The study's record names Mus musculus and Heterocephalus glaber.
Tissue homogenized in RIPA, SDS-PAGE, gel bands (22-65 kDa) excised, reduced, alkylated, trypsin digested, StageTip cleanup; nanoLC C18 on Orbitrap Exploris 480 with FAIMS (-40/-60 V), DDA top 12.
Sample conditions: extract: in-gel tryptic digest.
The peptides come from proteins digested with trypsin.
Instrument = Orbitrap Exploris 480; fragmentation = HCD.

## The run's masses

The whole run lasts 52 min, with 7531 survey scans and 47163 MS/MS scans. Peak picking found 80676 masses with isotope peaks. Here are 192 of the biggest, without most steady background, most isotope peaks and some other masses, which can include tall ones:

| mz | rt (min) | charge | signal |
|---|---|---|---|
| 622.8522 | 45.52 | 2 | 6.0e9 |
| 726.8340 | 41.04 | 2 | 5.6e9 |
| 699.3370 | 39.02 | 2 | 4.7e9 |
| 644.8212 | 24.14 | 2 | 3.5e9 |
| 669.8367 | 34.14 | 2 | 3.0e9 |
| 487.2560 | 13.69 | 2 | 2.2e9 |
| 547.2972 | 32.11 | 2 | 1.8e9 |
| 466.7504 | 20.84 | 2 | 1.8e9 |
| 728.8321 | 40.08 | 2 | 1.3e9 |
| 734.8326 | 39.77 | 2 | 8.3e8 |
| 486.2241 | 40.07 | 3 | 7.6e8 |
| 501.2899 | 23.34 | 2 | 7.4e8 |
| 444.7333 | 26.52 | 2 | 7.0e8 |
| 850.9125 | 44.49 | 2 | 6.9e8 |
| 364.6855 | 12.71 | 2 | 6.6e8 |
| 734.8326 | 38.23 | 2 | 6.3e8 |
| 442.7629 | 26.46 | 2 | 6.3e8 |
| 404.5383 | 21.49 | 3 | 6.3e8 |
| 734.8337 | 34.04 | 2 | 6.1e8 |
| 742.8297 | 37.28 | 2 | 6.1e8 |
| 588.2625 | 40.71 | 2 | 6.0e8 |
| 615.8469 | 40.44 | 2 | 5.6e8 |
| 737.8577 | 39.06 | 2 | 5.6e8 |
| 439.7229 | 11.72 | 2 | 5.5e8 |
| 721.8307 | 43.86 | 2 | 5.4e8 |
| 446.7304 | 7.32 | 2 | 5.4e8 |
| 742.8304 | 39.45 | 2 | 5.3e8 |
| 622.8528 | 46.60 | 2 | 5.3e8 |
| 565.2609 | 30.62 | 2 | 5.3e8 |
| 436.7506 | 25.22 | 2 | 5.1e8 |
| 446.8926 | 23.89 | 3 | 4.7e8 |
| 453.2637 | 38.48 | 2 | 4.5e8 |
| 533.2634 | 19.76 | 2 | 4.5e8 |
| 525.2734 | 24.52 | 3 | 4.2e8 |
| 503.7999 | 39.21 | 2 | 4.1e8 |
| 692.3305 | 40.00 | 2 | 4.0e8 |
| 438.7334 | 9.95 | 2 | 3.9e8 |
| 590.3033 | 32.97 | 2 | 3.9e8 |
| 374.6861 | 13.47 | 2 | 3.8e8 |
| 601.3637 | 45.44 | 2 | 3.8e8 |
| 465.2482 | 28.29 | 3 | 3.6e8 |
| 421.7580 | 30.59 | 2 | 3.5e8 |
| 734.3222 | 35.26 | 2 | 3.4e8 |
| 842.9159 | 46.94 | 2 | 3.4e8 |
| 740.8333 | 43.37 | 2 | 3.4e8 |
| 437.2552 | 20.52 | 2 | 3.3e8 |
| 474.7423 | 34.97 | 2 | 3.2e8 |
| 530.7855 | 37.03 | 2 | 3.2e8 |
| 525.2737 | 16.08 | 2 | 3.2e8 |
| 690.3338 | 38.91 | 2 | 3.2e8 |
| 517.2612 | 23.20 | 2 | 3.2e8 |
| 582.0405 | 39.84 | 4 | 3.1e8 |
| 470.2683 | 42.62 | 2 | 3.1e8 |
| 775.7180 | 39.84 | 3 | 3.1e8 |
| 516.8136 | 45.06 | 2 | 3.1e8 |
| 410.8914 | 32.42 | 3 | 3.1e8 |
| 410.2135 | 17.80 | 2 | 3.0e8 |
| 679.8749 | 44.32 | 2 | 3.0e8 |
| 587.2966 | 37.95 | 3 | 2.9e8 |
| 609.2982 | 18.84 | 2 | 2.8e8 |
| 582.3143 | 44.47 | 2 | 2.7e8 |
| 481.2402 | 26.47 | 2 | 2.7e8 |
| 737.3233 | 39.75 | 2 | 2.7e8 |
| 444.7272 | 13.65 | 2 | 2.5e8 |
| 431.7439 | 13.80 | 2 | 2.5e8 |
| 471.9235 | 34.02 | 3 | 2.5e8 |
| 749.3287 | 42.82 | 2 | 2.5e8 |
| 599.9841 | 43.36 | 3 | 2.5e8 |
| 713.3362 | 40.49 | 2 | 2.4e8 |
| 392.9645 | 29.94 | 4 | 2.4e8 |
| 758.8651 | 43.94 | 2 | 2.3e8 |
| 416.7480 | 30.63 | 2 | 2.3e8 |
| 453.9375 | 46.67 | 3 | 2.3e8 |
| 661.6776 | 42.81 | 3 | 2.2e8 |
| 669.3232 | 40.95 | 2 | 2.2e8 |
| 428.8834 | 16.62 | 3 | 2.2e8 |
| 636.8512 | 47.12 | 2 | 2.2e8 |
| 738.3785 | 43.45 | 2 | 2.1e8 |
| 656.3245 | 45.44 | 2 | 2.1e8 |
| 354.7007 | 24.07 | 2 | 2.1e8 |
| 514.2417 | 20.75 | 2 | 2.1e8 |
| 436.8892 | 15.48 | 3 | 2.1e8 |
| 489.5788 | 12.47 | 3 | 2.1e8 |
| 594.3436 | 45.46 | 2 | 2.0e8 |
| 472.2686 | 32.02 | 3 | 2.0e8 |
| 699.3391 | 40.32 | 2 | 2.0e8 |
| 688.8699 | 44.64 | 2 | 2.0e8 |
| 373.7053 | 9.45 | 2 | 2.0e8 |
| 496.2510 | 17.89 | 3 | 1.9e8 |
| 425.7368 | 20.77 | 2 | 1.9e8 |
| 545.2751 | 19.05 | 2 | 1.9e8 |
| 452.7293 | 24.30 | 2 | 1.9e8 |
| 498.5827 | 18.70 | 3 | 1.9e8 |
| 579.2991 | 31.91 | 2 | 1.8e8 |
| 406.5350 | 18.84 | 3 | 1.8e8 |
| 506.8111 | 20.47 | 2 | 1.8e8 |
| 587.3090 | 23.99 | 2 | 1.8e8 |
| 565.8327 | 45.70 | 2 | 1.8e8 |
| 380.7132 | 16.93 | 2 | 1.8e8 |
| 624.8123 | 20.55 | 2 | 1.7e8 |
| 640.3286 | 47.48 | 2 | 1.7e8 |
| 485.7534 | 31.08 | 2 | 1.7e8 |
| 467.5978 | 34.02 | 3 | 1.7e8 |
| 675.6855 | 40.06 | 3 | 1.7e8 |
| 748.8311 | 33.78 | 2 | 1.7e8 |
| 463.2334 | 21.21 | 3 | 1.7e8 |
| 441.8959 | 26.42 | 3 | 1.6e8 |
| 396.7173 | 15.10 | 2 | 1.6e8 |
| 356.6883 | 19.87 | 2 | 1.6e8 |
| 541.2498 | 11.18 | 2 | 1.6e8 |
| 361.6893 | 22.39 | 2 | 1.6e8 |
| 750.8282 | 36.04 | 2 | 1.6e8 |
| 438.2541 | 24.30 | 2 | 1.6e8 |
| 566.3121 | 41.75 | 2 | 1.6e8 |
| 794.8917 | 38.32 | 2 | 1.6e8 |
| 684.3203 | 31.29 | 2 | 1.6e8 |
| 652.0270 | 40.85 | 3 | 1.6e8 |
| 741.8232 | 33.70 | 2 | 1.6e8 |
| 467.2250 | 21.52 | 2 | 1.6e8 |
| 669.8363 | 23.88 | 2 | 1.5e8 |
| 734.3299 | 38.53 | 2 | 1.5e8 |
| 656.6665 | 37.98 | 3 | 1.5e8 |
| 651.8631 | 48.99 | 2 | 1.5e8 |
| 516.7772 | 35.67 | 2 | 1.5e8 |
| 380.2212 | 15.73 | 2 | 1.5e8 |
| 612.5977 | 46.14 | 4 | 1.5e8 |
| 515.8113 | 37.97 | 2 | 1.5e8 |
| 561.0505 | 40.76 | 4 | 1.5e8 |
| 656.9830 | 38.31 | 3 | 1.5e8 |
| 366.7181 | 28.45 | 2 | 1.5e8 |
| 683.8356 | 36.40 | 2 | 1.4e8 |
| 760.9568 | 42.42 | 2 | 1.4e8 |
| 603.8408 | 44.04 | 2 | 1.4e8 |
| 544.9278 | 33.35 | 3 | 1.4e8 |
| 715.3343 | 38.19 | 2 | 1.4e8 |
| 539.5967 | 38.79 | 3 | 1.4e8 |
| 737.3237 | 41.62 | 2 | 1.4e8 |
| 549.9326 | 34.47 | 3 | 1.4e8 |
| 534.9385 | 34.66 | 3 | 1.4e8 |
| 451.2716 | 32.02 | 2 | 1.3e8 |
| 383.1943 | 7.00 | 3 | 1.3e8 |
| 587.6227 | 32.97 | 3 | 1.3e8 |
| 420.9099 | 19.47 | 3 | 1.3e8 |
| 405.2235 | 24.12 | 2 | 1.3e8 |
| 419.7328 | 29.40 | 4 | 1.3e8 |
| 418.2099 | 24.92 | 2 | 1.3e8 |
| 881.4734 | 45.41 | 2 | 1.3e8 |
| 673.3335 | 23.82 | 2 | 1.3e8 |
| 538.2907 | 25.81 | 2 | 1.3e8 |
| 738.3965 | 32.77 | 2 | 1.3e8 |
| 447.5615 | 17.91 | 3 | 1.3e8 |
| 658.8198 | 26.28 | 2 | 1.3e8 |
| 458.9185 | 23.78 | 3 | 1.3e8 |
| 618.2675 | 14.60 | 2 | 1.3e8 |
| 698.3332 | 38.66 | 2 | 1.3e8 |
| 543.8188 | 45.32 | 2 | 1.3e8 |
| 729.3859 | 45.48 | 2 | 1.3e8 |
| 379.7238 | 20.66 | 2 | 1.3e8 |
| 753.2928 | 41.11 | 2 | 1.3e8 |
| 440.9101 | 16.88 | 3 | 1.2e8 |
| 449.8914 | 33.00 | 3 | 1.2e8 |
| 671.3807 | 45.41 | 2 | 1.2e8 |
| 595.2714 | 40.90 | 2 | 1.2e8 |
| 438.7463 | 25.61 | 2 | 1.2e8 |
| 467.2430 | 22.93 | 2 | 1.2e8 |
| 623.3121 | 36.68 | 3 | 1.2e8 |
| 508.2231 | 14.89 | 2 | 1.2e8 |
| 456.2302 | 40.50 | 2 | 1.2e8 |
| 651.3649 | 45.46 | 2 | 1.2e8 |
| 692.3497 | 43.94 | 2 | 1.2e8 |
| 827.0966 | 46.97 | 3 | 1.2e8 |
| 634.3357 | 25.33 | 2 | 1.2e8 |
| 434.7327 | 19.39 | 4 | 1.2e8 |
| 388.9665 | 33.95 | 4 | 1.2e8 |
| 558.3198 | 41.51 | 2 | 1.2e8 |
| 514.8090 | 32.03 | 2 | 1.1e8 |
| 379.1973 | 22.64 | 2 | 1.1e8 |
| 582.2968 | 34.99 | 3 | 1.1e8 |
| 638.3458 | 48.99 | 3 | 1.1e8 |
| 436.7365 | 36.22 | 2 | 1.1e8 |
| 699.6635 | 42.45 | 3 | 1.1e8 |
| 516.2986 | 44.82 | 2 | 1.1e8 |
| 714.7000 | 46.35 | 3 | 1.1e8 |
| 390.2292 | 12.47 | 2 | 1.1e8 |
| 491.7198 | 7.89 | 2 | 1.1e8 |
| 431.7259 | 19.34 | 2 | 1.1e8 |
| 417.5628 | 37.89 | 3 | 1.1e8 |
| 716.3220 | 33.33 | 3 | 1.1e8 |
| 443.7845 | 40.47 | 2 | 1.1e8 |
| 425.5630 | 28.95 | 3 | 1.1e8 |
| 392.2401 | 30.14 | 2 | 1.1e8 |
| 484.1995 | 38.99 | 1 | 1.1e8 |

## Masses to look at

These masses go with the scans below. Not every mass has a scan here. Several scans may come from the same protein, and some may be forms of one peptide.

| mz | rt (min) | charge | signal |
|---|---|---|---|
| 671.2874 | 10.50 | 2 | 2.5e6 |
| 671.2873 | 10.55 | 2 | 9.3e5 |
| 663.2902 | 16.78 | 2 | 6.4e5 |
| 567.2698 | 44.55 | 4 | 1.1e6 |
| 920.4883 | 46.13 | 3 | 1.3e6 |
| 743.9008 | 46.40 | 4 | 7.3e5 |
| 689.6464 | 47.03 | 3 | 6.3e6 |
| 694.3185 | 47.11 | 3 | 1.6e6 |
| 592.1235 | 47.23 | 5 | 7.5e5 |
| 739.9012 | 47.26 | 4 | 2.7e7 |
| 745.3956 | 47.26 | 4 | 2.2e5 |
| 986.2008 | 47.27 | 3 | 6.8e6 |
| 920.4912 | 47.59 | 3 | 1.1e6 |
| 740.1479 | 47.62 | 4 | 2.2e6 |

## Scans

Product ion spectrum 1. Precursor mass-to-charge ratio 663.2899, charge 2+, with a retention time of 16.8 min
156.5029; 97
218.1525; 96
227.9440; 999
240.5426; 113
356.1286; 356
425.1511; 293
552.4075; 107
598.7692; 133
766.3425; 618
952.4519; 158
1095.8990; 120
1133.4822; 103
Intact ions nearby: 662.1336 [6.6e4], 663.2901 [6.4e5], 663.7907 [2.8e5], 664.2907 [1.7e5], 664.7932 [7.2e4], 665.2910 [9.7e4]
Assignment: EPM(+15.99)SVSSDQMAK - highly likely
Source protein: Carbonic anhydrase (CA3, A0A0P6IYI5, Heterocephalus glaber)
Ions assigned: 218.1525 is y_2+, 356.1286 is b_3-H2O+, 598.7692 is y_11++, 766.3425 is y_7+, 952.4519 is y_9+

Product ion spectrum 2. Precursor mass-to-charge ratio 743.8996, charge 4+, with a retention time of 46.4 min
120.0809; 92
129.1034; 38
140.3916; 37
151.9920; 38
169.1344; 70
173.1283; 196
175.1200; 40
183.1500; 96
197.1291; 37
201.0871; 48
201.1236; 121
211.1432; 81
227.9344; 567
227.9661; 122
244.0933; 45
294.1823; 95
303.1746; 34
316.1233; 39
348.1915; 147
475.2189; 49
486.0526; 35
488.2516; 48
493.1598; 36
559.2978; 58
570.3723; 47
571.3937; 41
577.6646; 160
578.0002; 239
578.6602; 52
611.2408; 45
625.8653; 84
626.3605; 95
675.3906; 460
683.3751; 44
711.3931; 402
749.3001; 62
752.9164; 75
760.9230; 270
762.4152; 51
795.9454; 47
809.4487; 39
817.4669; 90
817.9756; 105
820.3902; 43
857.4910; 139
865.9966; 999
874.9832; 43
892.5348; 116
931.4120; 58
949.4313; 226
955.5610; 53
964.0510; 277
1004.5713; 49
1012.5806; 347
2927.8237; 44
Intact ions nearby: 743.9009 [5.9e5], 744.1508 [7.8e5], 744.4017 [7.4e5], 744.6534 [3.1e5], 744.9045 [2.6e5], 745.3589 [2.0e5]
Assignment: SIFASAENEPPVPLVGNW(+15.99)RPPQPLKGR - more likely than not
Source protein: Carbonic anhydrase (CA3, A0A0P6IYI5, Heterocephalus glaber), if the peptide is right
Ions assigned: 120.0809 is immonium F, 169.1344 is internal-PV-CO, 173.1283 is a_2+, 175.1200 is y_1+, 183.1500 is internal-PL-CO, 197.1291 is internal-PV, 201.0871 is internal-AE, 201.1236 is b_2+, 211.1432 is internal-PL, 244.0933 is internal-EN, 294.1823 is internal-PPV, 348.1915 is b_3+, 488.2516 is b_5-H2O+, 570.3723 is y_5+, 577.6646 is y_15+++, 578.0002 is y_15+++ isotope, 625.8653 is y_10++, 675.3906 is y_18+++, 711.3931 is y_12++, 760.9230 is y_13++, 817.4669 is y_14++, 817.9756 is y_14++ isotope, 820.3902 is b_8+, 857.4910 is y_15-NH3++, 865.9966 is y_15++, 892.5348 is y_8+, 931.4120 is b_9-H2O+, 949.4313 is b_9+, 964.0510 is y_17++, 1012.5806 is y_18++

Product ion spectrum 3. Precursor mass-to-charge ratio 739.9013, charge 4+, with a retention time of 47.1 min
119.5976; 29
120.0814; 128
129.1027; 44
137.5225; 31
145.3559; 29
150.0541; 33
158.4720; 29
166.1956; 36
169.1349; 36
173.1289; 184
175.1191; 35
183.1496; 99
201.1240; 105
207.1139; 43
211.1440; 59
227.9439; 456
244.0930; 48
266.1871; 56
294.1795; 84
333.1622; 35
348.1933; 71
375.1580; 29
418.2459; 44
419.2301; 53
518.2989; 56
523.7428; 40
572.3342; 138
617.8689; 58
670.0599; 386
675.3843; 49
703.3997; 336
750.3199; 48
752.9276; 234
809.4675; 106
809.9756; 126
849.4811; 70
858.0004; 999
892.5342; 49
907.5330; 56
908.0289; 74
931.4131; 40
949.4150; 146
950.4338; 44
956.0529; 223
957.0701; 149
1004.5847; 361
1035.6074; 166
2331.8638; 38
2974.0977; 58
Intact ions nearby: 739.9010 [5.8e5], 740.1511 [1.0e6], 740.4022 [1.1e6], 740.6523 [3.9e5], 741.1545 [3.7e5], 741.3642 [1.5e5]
Assignment: SIFASAENEPPVPLVGNWRPPQPLKGR - almost certain
Source protein: Carbonic anhydrase (CA3, A0A0P6IYI5, Heterocephalus glaber)
Ions assigned: 120.0814 is immonium F, 173.1289 is a_2+, 175.1191 is y_1+, 183.1496 is internal-PL-CO, 201.1240 is b_2+, 211.1440 is internal-PL, 244.0930 is internal-EN, 294.1795 is internal-PPV, 348.1933 is b_3+, 419.2301 is b_4+, 572.3342 is y_15+++, 617.8689 is y_10++, 670.0599 is y_18+++, 703.3997 is y_12++, 752.9276 is y_13++, 809.4675 is y_14++, 809.9756 is y_14++ isotope, 849.4811 is y_15-NH3++, 858.0004 is y_15++, 892.5342 is y_8+, 907.5330 is y_16++, 908.0289 is y_16++ isotope, 931.4131 is b_9-H2O+, 949.4150 is b_9+, 956.0529 is y_17++, 1004.5847 is y_18++

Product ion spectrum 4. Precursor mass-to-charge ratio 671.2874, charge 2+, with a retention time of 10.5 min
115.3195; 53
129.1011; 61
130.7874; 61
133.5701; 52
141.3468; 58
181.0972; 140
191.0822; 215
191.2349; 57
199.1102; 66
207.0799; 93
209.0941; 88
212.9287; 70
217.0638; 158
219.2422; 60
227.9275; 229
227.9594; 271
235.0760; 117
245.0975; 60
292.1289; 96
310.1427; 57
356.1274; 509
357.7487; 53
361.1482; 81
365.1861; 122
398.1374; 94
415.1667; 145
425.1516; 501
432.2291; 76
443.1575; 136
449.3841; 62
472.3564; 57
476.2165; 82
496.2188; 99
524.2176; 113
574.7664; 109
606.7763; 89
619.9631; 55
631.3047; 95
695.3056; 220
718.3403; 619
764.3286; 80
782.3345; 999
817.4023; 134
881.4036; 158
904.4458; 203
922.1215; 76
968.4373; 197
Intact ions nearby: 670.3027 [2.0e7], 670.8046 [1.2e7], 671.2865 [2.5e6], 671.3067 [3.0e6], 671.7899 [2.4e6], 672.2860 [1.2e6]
Assignment: EPM(+15.99)SVSSDQM(+15.99)AK - almost certain
Source protein: Carbonic anhydrase (CA3, A0A0P6IYI5, Heterocephalus glaber)
Ions assigned: 129.1011 is y_1-H2O+, 199.1102 is a_2+, 209.0941 is b_2-H2O+, 310.1427 is b_3-CH4SO+, 356.1274 is b_3-H2O+, 365.1861 is y_3+, 443.1575 is b_4-H2O+, 476.2165 is y_4-NH3+, 631.3047 is y_6-CH4SO+, 695.3056 is y_6+, 718.3403 is y_7-CH4SO+, 764.3286 is y_7-H2O+, 782.3345 is y_7+, 817.4023 is y_8-CH4SO+, 881.4036 is y_8+, 968.4373 is y_9+

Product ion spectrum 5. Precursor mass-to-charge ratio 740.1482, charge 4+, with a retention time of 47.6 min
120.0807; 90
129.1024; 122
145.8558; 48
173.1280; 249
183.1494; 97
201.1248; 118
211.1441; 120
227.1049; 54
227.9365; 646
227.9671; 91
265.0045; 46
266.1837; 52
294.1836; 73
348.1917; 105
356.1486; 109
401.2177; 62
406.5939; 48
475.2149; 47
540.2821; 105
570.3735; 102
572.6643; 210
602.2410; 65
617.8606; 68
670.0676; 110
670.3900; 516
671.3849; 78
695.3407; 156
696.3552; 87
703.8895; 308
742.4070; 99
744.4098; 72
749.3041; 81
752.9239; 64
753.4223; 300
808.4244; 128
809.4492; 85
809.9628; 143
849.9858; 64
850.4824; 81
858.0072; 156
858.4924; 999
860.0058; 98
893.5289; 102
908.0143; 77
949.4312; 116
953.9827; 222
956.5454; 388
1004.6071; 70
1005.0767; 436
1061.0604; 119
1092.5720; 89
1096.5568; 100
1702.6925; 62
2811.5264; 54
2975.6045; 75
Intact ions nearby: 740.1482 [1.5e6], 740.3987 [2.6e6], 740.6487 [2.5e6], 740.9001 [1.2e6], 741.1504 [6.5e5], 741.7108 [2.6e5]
Assignment: SIFASAENEPPVPLVGN(+0.98)WRPPQPLKGR - about even or SIFASAENEPPVPLVGNWRPPQ(+0.98)PLKGR - about even
These differ only in where the modification sits.
Source protein: Carbonic anhydrase (CA3, A0A0P6IYI5, Heterocephalus glaber)
Ions assigned (best match): 120.0807 is immonium F, 173.1280 is a_2+, 183.1494 is internal-PL-CO, 201.1248 is b_2+, 211.1441 is internal-PL, 227.1049 is internal-EP, 294.1836 is internal-PPV, 348.1917 is b_3+, 401.2177 is b_4-H2O+, 570.3735 is y_5+, 572.6643 is y_15+++, 617.8606 is y_10++, 670.3900 is y_18+++, 703.8895 is y_12++, 753.4223 is y_13++, 809.9628 is y_14++, 849.9858 is y_15-NH3++, 850.4824 is y_15-NH3++ isotope, 858.4924 is y_15++, 908.0143 is y_16++, 949.4312 is b_9+, 956.5454 is y_17++, 1005.0767 is y_18++

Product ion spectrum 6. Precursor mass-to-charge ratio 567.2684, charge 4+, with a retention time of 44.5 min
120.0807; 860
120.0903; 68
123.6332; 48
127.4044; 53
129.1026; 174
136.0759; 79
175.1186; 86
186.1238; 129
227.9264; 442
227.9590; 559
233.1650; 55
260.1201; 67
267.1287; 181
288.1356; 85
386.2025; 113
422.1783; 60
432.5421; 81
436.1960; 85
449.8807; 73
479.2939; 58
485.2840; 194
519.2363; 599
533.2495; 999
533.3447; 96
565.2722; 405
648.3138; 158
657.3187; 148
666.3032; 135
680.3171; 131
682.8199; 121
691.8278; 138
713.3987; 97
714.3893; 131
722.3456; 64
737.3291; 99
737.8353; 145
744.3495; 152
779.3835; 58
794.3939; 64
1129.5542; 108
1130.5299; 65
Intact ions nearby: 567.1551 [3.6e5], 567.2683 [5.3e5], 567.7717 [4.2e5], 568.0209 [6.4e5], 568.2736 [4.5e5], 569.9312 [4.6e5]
Assignment: GKEAPFTHFNPSC(+57.02)LFPSC(+57.02)R(+14.02) - less likely
Source protein: Carbonic anhydrase (CA3, A0A0P6IYI5, Heterocephalus glaber), if the peptide is right
Ions assigned: 120.0807 is immonium F, 186.1238 is b_2+, 267.1287 is y_4++, 386.2025 is b_4+, 436.1960 is y_3+, 533.2495 is y_4+, 565.2722 is b_10++, 648.3138 is b_12-H2O++, 657.3187 is b_12++, 680.3171 is y_5+, 737.3291 is b_13++, 737.8353 is b_13++ isotope, 744.3495 is internal-PFTHFN, 1129.5542 is b_10+

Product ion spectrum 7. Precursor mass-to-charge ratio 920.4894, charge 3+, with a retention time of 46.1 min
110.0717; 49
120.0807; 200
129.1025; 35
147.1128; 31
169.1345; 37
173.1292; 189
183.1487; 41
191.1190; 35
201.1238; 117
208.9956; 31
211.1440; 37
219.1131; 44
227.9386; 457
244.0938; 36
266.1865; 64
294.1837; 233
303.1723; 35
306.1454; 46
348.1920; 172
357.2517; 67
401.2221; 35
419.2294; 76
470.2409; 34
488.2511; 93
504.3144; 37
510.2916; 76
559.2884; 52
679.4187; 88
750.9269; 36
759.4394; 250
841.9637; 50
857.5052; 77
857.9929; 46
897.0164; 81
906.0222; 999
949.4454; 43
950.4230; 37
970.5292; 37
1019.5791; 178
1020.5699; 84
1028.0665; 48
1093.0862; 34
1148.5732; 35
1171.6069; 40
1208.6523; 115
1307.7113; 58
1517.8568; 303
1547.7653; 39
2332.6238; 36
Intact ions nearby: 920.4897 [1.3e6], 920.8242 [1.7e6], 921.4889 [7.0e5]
Compared with scan 3, the neutral mass is about 197.13 Da lighter. Shared peaks include scan 3's b_2+, b_3+ and b_4+. Shifted by that mass, divided by the ion's charge: scan 3's y_15++ to 759.4394 (y_13++ here), y_17++ to 857.5052 (y_15++ here), y_18++ to 906.0222 (y_16++ here).
Assignment: SIFASAENEPPVPLVGNW(+15.99)RPPQPLK - more likely than not
Source protein: Carbonic anhydrase (CA3, A0A0P6IYI5, Heterocephalus glaber), if the peptide is right
Ions assigned: 120.0807 is immonium F, 129.1025 is y_1-H2O+, 147.1128 is y_1+, 173.1292 is a_2+, 183.1487 is internal-PL-CO, 191.1190 is internal-FA-CO, 201.1238 is b_2+, 211.1440 is internal-PL, 219.1131 is internal-FA, 244.0938 is internal-EN, 294.1837 is internal-PPV, 306.1454 is internal-FAS, 348.1920 is b_3+, 357.2517 is y_3+, 401.2221 is b_4-H2O+, 419.2294 is b_4+, 488.2511 is b_5-H2O+, 559.2884 is b_6-H2O+, 679.4187 is y_6+, 750.9269 is y_13-NH3++, 759.4394 is y_13++, 857.5052 is y_15++, 906.0222 is y_16++, 970.5292 is y_17++, 1020.5699 is y_8-NH3+, 1208.6523 is y_10+, 1307.7113 is y_11+, 1517.8568 is y_13+

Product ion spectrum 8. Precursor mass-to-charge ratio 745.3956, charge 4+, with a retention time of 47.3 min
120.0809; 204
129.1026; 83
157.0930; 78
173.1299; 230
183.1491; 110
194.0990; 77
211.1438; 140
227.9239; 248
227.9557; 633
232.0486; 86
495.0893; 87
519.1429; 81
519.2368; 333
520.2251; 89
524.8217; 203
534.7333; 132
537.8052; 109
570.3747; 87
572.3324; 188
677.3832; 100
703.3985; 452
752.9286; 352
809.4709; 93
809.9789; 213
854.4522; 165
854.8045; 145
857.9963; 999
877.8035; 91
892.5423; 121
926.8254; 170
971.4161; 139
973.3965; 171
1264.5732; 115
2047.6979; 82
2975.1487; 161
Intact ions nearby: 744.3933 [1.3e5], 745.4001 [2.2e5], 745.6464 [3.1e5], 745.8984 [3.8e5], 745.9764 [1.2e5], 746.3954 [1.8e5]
Assignment: SIFASAENEPPVPLVGNWRPPQPLKGR, carrying a sodium ion in place of a proton (+21.982 Da) at an undetermined site - about even
Source protein: Carbonic anhydrase (CA3, A0A0P6IYI5, Heterocephalus glaber), if the peptide is right
Ions assigned: 120.0809 is immonium F, 173.1299 is a_2+, 183.1491 is internal-PL-CO, 211.1438 is internal-PL, 524.8217 is y_9++, 570.3747 is y_5+, 572.3324 is y_15+++, 703.3985 is y_12++, 752.9286 is y_13++, 809.4709 is y_14++, 857.9963 is y_15++, 877.8035 is y_24+++, 892.5423 is y_8+, 926.8254 is y_25+++, 971.4161 is b_9+, 1264.5732 is b_12+

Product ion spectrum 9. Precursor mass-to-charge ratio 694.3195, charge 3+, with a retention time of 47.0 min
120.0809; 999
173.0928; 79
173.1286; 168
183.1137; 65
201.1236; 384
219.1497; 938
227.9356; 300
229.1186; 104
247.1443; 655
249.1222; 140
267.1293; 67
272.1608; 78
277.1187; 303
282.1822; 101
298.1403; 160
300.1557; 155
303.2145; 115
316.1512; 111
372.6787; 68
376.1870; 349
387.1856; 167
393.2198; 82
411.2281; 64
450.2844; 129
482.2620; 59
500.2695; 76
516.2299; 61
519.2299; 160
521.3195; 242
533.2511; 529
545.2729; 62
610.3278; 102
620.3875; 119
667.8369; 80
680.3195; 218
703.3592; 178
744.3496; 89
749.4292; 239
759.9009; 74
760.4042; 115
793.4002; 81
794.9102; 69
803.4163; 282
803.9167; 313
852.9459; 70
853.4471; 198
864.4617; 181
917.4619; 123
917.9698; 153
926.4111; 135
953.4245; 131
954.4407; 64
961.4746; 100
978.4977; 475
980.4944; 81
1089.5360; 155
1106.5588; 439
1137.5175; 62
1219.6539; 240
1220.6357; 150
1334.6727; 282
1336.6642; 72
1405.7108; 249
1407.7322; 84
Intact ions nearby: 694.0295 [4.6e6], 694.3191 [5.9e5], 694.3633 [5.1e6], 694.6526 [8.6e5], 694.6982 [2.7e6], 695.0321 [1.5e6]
Assignment: EAPFTHFNPSC(+57.02)LFPSC(+71.04)R - less likely
Source protein: Carbonic anhydrase (CA3, A0A0P6IYI5, Heterocephalus glaber), if the peptide is right
Ions assigned: 120.0809 is immonium F, 173.0928 is a_2+, 267.1293 is y_4++, 298.1403 is b_3+, 516.2299 is y_4-NH3+, 533.2511 is y_4+, 680.3195 is y_5+, 744.3496 is internal-PFTHFN, 793.4002 is y_6+, 926.4111 is b_8-H2O+, 1137.5175 is y_9+

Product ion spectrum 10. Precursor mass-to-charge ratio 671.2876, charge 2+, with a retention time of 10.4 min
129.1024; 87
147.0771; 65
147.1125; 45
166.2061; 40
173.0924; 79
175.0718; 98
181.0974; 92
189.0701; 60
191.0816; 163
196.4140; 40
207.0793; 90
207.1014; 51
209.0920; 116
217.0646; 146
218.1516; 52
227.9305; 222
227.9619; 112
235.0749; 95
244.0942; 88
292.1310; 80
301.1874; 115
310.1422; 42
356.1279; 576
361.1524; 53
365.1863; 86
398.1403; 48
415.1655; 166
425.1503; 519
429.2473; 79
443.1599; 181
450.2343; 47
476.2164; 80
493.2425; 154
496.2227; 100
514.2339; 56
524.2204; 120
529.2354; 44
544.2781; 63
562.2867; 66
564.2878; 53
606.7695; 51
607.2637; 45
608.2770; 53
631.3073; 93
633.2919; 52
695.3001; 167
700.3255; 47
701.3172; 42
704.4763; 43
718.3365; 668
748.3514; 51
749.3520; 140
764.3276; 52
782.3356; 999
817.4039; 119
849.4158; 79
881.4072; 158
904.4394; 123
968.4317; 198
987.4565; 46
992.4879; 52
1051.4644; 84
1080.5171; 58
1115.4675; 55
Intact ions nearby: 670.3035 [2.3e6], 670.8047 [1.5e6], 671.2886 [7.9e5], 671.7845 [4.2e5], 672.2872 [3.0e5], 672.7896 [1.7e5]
The same precursor as scan 4 and at about the same time. The peaks in common include scan 4's y_3+, y_6+, y_7+, y_8+ and y_9+.
Assignment: EPM(+15.99)SVSSDQM(+15.99)AK - almost certain
Source protein: Carbonic anhydrase (CA3, A0A0P6IYI5, Heterocephalus glaber)
Ions assigned: 129.1024 is y_1-H2O+, 147.1125 is y_1+, 209.0920 is b_2-H2O+, 218.1516 is y_2+, 301.1874 is y_3-CH4SO+, 310.1422 is b_3-CH4SO+, 356.1279 is b_3-H2O+, 365.1863 is y_3+, 429.2473 is y_4-CH4SO+, 443.1599 is b_4-H2O+, 476.2164 is y_4-NH3+, 493.2425 is y_4+, 606.7695 is y_11++, 608.2770 is y_5+, 631.3073 is y_6-CH4SO+, 695.3001 is y_6+, 718.3365 is y_7-CH4SO+, 764.3276 is y_7-H2O+, 782.3356 is y_7+, 817.4039 is y_8-CH4SO+, 881.4072 is y_8+, 904.4394 is y_9-CH4SO+, 968.4317 is y_9+, 1115.4675 is y_10+

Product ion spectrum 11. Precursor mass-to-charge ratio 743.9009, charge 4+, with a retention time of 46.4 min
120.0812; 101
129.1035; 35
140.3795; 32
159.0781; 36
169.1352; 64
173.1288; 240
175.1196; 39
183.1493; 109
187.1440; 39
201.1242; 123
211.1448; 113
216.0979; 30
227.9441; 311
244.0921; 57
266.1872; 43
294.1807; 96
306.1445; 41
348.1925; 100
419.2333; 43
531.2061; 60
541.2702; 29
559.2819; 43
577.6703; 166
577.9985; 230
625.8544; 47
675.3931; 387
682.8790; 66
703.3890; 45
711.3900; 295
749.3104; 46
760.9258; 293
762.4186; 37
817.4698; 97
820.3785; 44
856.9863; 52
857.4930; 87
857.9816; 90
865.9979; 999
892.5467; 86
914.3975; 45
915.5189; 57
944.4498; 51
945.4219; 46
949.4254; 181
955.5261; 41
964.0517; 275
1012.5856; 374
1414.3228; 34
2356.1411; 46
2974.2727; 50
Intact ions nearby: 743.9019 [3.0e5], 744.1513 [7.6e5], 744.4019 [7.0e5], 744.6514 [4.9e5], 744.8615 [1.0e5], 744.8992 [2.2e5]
Compared with scan 3, this peptide measures about 16.00 Da heavier. The peaks in common include that scan's b_2+, b_3+, b_4+, b_9+, y_1+ and y_8+. Shifted by that mass, divided by the ion's charge: scan 3's y_10++ to 625.8544, y_12++ to 711.3900, y_13++ to 760.9258, y_14++ to 817.4698, y_15++ to 865.9979.
Assignment: SIFASAENEPPVPLVGNW(+15.99)RPPQPLKGR - more likely than not
Source protein: Carbonic anhydrase (CA3, A0A0P6IYI5, Heterocephalus glaber), if the peptide is right
Ions assigned: 120.0812 is immonium F, 159.0781 is internal-AS, 173.1288 is a_2+, 175.1196 is y_1+, 183.1493 is internal-PL-CO, 201.1242 is b_2+, 211.1448 is internal-PL, 216.0979 is internal-EN-CO, 244.0921 is internal-EN, 294.1807 is internal-PPV, 306.1445 is internal-FAS, 348.1925 is b_3+, 419.2333 is b_4+, 559.2819 is b_6-H2O+, 577.6703 is y_15+++, 625.8544 is y_10++, 675.3931 is y_18+++, 682.8790 is y_11++, 711.3900 is y_12++, 760.9258 is y_13++, 817.4698 is y_14++, 820.3785 is b_8+, 857.4930 is y_15-NH3++, 865.9979 is y_15++, 892.5467 is y_8+, 915.5189 is y_16++, 949.4254 is b_9+, 955.5261 is y_17-NH3++, 964.0517 is y_17++, 1012.5856 is y_18++

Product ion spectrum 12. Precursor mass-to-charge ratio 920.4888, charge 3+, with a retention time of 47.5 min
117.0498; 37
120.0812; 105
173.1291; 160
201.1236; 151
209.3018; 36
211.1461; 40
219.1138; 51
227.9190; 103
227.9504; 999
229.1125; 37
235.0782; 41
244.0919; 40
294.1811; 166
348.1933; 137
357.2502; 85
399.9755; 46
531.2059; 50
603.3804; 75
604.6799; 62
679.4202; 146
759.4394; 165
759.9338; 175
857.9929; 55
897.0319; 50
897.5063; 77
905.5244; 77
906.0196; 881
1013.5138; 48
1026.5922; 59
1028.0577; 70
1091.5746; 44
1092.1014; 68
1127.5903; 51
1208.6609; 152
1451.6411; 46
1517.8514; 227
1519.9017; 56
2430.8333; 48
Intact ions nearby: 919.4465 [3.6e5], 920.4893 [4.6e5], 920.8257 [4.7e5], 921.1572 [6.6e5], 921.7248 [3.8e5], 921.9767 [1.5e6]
Assignment: SIFASAENEPPVPLVGNW(+15.99)RPPQPLK - less likely
Source protein: Carbonic anhydrase (CA3, A0A0P6IYI5, Heterocephalus glaber), if the peptide is right
Ions assigned: 120.0812 is immonium F, 173.1291 is a_2+, 201.1236 is b_2+, 211.1461 is internal-PL, 219.1138 is internal-FA, 244.0919 is internal-EN, 294.1811 is internal-PPV, 348.1933 is b_3+, 357.2502 is y_3+, 679.4202 is y_6+, 759.4394 is y_13++, 897.5063 is y_16-NH3++, 906.0196 is y_16++, 1092.1014 is y_19++, 1127.5903 is y_20++, 1208.6609 is y_10+, 1517.8514 is y_13+

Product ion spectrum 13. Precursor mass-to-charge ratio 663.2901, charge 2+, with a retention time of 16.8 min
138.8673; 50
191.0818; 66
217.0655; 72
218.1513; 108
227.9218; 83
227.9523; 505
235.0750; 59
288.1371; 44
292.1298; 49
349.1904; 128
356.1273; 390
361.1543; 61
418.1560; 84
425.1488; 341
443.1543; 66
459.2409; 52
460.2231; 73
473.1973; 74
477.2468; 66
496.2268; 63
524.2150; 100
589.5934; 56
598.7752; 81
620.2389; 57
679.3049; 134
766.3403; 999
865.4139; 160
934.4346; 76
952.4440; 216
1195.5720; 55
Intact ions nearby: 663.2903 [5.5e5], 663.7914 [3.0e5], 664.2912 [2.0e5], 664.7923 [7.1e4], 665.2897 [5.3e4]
The same precursor as scan 1 and at about the same time. Shared peaks include scan 1's y_2+, y_7+, y_9+ and y_11++.
Assignment: EPM(+15.99)SVSSDQMAK - almost certain
Source protein: Carbonic anhydrase (CA3, A0A0P6IYI5, Heterocephalus glaber)
Ions assigned: 217.0655 is internal-M(+15.99)S-H2O, 218.1513 is y_2+, 235.0750 is internal-M(+15.99)S, 349.1904 is y_3+, 356.1273 is b_3-H2O+, 418.1560 is internal-SSDQ, 443.1543 is b_4-H2O+, 459.2409 is y_4-H2O+, 460.2231 is y_4-NH3+, 477.2468 is y_4+, 598.7752 is y_11++, 679.3049 is y_6+, 766.3403 is y_7+, 865.4139 is y_8+, 934.4346 is y_9-H2O+, 952.4440 is y_9+

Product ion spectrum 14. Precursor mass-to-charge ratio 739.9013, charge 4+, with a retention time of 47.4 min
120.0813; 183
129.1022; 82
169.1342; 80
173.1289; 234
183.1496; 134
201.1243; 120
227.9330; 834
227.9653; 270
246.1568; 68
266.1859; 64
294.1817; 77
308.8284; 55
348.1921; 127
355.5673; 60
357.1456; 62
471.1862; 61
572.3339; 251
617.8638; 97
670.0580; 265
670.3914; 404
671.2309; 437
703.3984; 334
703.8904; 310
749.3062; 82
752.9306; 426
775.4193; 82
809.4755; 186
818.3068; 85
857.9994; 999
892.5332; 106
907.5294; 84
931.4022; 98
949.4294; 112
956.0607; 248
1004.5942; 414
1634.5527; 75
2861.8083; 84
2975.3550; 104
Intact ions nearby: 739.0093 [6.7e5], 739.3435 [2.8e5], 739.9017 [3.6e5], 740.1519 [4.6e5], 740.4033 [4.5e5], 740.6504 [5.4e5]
Same precursor as scan 3 and at about the same time. The peaks in common include scan 3's y_13++, y_14++, y_15++, y_15+++, y_16++, y_17++, y_18++ and y_18+++.
Assignment: SIFASAENEPPVPLVGNWRPPQPLKGR - highly likely
Source protein: Carbonic anhydrase (CA3, A0A0P6IYI5, Heterocephalus glaber)
Ions assigned: 120.0813 is immonium F, 173.1289 is a_2+, 201.1243 is b_2+, 294.1817 is internal-PPV, 348.1921 is b_3+, 572.3339 is y_15+++, 617.8638 is y_10++, 670.0580 is y_18+++, 670.3914 is y_18+++ isotope, 703.3984 is y_12++, 752.9306 is y_13++, 809.4755 is y_14++, 857.9994 is y_15++, 892.5332 is y_8+, 907.5294 is y_16++, 949.4294 is b_9+, 956.0607 is y_17++, 1004.5942 is y_18++

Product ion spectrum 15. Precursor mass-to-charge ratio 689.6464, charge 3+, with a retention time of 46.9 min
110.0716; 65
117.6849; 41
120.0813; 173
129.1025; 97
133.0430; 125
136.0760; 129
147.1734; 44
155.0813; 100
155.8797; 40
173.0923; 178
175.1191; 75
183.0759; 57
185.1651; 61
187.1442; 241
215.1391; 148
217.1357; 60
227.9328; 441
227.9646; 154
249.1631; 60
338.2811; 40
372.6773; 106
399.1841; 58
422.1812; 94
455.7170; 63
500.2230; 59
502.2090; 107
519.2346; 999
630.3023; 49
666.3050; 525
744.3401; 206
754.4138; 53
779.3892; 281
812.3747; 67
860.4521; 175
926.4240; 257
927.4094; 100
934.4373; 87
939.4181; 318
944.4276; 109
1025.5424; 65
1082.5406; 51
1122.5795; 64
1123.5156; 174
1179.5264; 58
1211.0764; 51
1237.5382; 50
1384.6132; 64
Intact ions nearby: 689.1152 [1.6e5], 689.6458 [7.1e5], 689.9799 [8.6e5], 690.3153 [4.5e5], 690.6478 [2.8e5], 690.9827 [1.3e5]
Assignment: EAPFTHFNPSC(+57.02)LFPSC(+57.02)R - almost certain
Source protein: Carbonic anhydrase (CA3, A0A0P6IYI5, Heterocephalus glaber)
Ions assigned: 110.0716 is immonium H, 120.0813 is immonium F, 133.0430 is immonium C(cam), 173.0923 is a_2+, 175.1191 is y_1+, 183.0759 is b_2-H2O+, 422.1812 is y_3+, 500.2230 is internal-THFN, 502.2090 is y_4-NH3+, 519.2346 is y_4+, 630.3023 is internal-PFTHF, 666.3050 is y_5+, 779.3892 is y_6+, 812.3747 is b_7-H2O+, 926.4240 is b_8-H2O+, 939.4181 is y_7+, 944.4276 is b_8+, 1237.5382 is y_10+, 1384.6132 is y_11+

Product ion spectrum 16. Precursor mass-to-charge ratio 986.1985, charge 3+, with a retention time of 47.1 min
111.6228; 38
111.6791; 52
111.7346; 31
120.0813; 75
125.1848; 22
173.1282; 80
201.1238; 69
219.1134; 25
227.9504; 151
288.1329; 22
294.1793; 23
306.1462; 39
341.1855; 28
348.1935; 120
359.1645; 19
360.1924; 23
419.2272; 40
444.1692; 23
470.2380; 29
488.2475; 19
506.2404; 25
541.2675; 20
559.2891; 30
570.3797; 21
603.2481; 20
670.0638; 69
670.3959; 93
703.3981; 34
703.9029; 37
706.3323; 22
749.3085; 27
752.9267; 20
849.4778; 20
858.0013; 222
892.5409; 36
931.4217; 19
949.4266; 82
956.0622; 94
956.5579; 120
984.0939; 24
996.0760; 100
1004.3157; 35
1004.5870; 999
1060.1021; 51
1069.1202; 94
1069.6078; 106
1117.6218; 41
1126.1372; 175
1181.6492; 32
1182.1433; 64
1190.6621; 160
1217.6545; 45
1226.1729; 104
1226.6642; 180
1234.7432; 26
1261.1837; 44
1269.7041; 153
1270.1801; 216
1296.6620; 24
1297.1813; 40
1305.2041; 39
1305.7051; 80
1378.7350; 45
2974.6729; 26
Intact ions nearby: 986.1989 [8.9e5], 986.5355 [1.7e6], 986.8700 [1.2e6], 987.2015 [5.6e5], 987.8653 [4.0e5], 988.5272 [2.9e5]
Same neutral mass as scan 3, in a different charge state and at about the same time. Shared peaks include scan 3's b_4+, b_9+, y_8+, y_12++, y_13++, y_15++, y_17++ and y_18++.
Assignment: SIFASAENEPPVPLVGNWRPPQPLKGR - almost certain
Source protein: Carbonic anhydrase (CA3, A0A0P6IYI5, Heterocephalus glaber)
Ions assigned: 120.0813 is immonium F, 173.1282 is a_2+, 201.1238 is b_2+, 219.1134 is internal-FA, 306.1462 is internal-FAS, 348.1935 is b_3+, 419.2272 is b_4+, 488.2475 is b_5-H2O+, 559.2891 is b_6-H2O+, 570.3797 is y_5+, 703.3981 is y_12++, 703.9029 is y_12++ isotope, 706.3323 is b_7+, 752.9267 is y_13++, 849.4778 is y_15-NH3++, 858.0013 is y_15++, 892.5409 is y_8+, 931.4217 is b_9-H2O+, 949.4266 is b_9+, 956.0622 is y_17++, 956.5579 is y_17++ isotope, 996.0760 is y_18-NH3++, 1004.5870 is y_18++, 1060.1021 is y_19-H2O++, 1069.1202 is y_19++, 1117.6218 is y_20-NH3++, 1126.1372 is y_20++, 1181.6492 is y_21-H2O++, 1182.1433 is y_21-NH3++, 1190.6621 is y_21++, 1217.6545 is y_22-NH3++, 1226.1729 is y_22++, 1226.6642 is y_22++ isotope, 1234.7432 is y_10+, 1261.1837 is y_23-NH3++, 1269.7041 is y_23++, 1296.6620 is y_24-NH3++, 1305.2041 is y_24++, 1305.7051 is y_24++ isotope, 1378.7350 is y_25++

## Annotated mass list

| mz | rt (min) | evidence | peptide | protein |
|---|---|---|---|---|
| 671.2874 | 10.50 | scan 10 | EPM(+15.99)SVSSDQM(+15.99)AK | CA3 |
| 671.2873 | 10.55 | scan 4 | EPM(+15.99)SVSSDQM(+15.99)AK | CA3 |
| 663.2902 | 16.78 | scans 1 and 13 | EPM(+15.99)SVSSDQMAK | CA3 |
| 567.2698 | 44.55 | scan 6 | GKEAPFTHFNPSC(+57.02)LFPSC(+57.02)R(+14.02) (only a guess) | CA3, if the peptide is right |
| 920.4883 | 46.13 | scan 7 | SIFASAENEPPVPLVGNW(+15.99)RPPQPLK (uncertain) | CA3, if the peptide is right |
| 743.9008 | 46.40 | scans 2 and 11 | SIFASAENEPPVPLVGNW(+15.99)RPPQPLKGR (uncertain) | CA3, if the peptide is right |
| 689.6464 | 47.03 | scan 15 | EAPFTHFNPSC(+57.02)LFPSC(+57.02)R | CA3 |
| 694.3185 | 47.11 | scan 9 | EAPFTHFNPSC(+57.02)LFPSC(+71.04)R (only a guess) | CA3, if the peptide is right |
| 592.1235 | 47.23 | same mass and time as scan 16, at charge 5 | SIFASAENEPPVPLVGNWRPPQPLKGR | CA3 |
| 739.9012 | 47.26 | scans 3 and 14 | SIFASAENEPPVPLVGNWRPPQPLKGR | CA3 |
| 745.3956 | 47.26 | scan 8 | SIFASAENEPPVPLVGNWRPPQPLKGR, carrying a sodium ion in place of a proton (+21.982 Da) at an undetermined site (only a guess) | CA3, if the peptide is right |
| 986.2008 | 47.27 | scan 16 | SIFASAENEPPVPLVGNWRPPQPLKGR | CA3 |
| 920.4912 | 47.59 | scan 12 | SIFASAENEPPVPLVGNW(+15.99)RPPQPLK (only a guess) | CA3, if the peptide is right |
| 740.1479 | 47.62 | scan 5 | SIFASAENEPPVPLVGN(+0.98)WRPPQPLKGR (site uncertain) | CA3 |

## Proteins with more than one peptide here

- Scans 1, 3, 4, 5, 10, 13, 14, 15 and 16: 3 peptides of Carbonic anhydrase (CA3, A0A0P6IYI5, Heterocephalus glaber). These scans cover residues 207-223, 248-259 and 262-288 of its 295 residues. Scans 2, 6, 7, 8, 9, 11 and 12 may belong here too.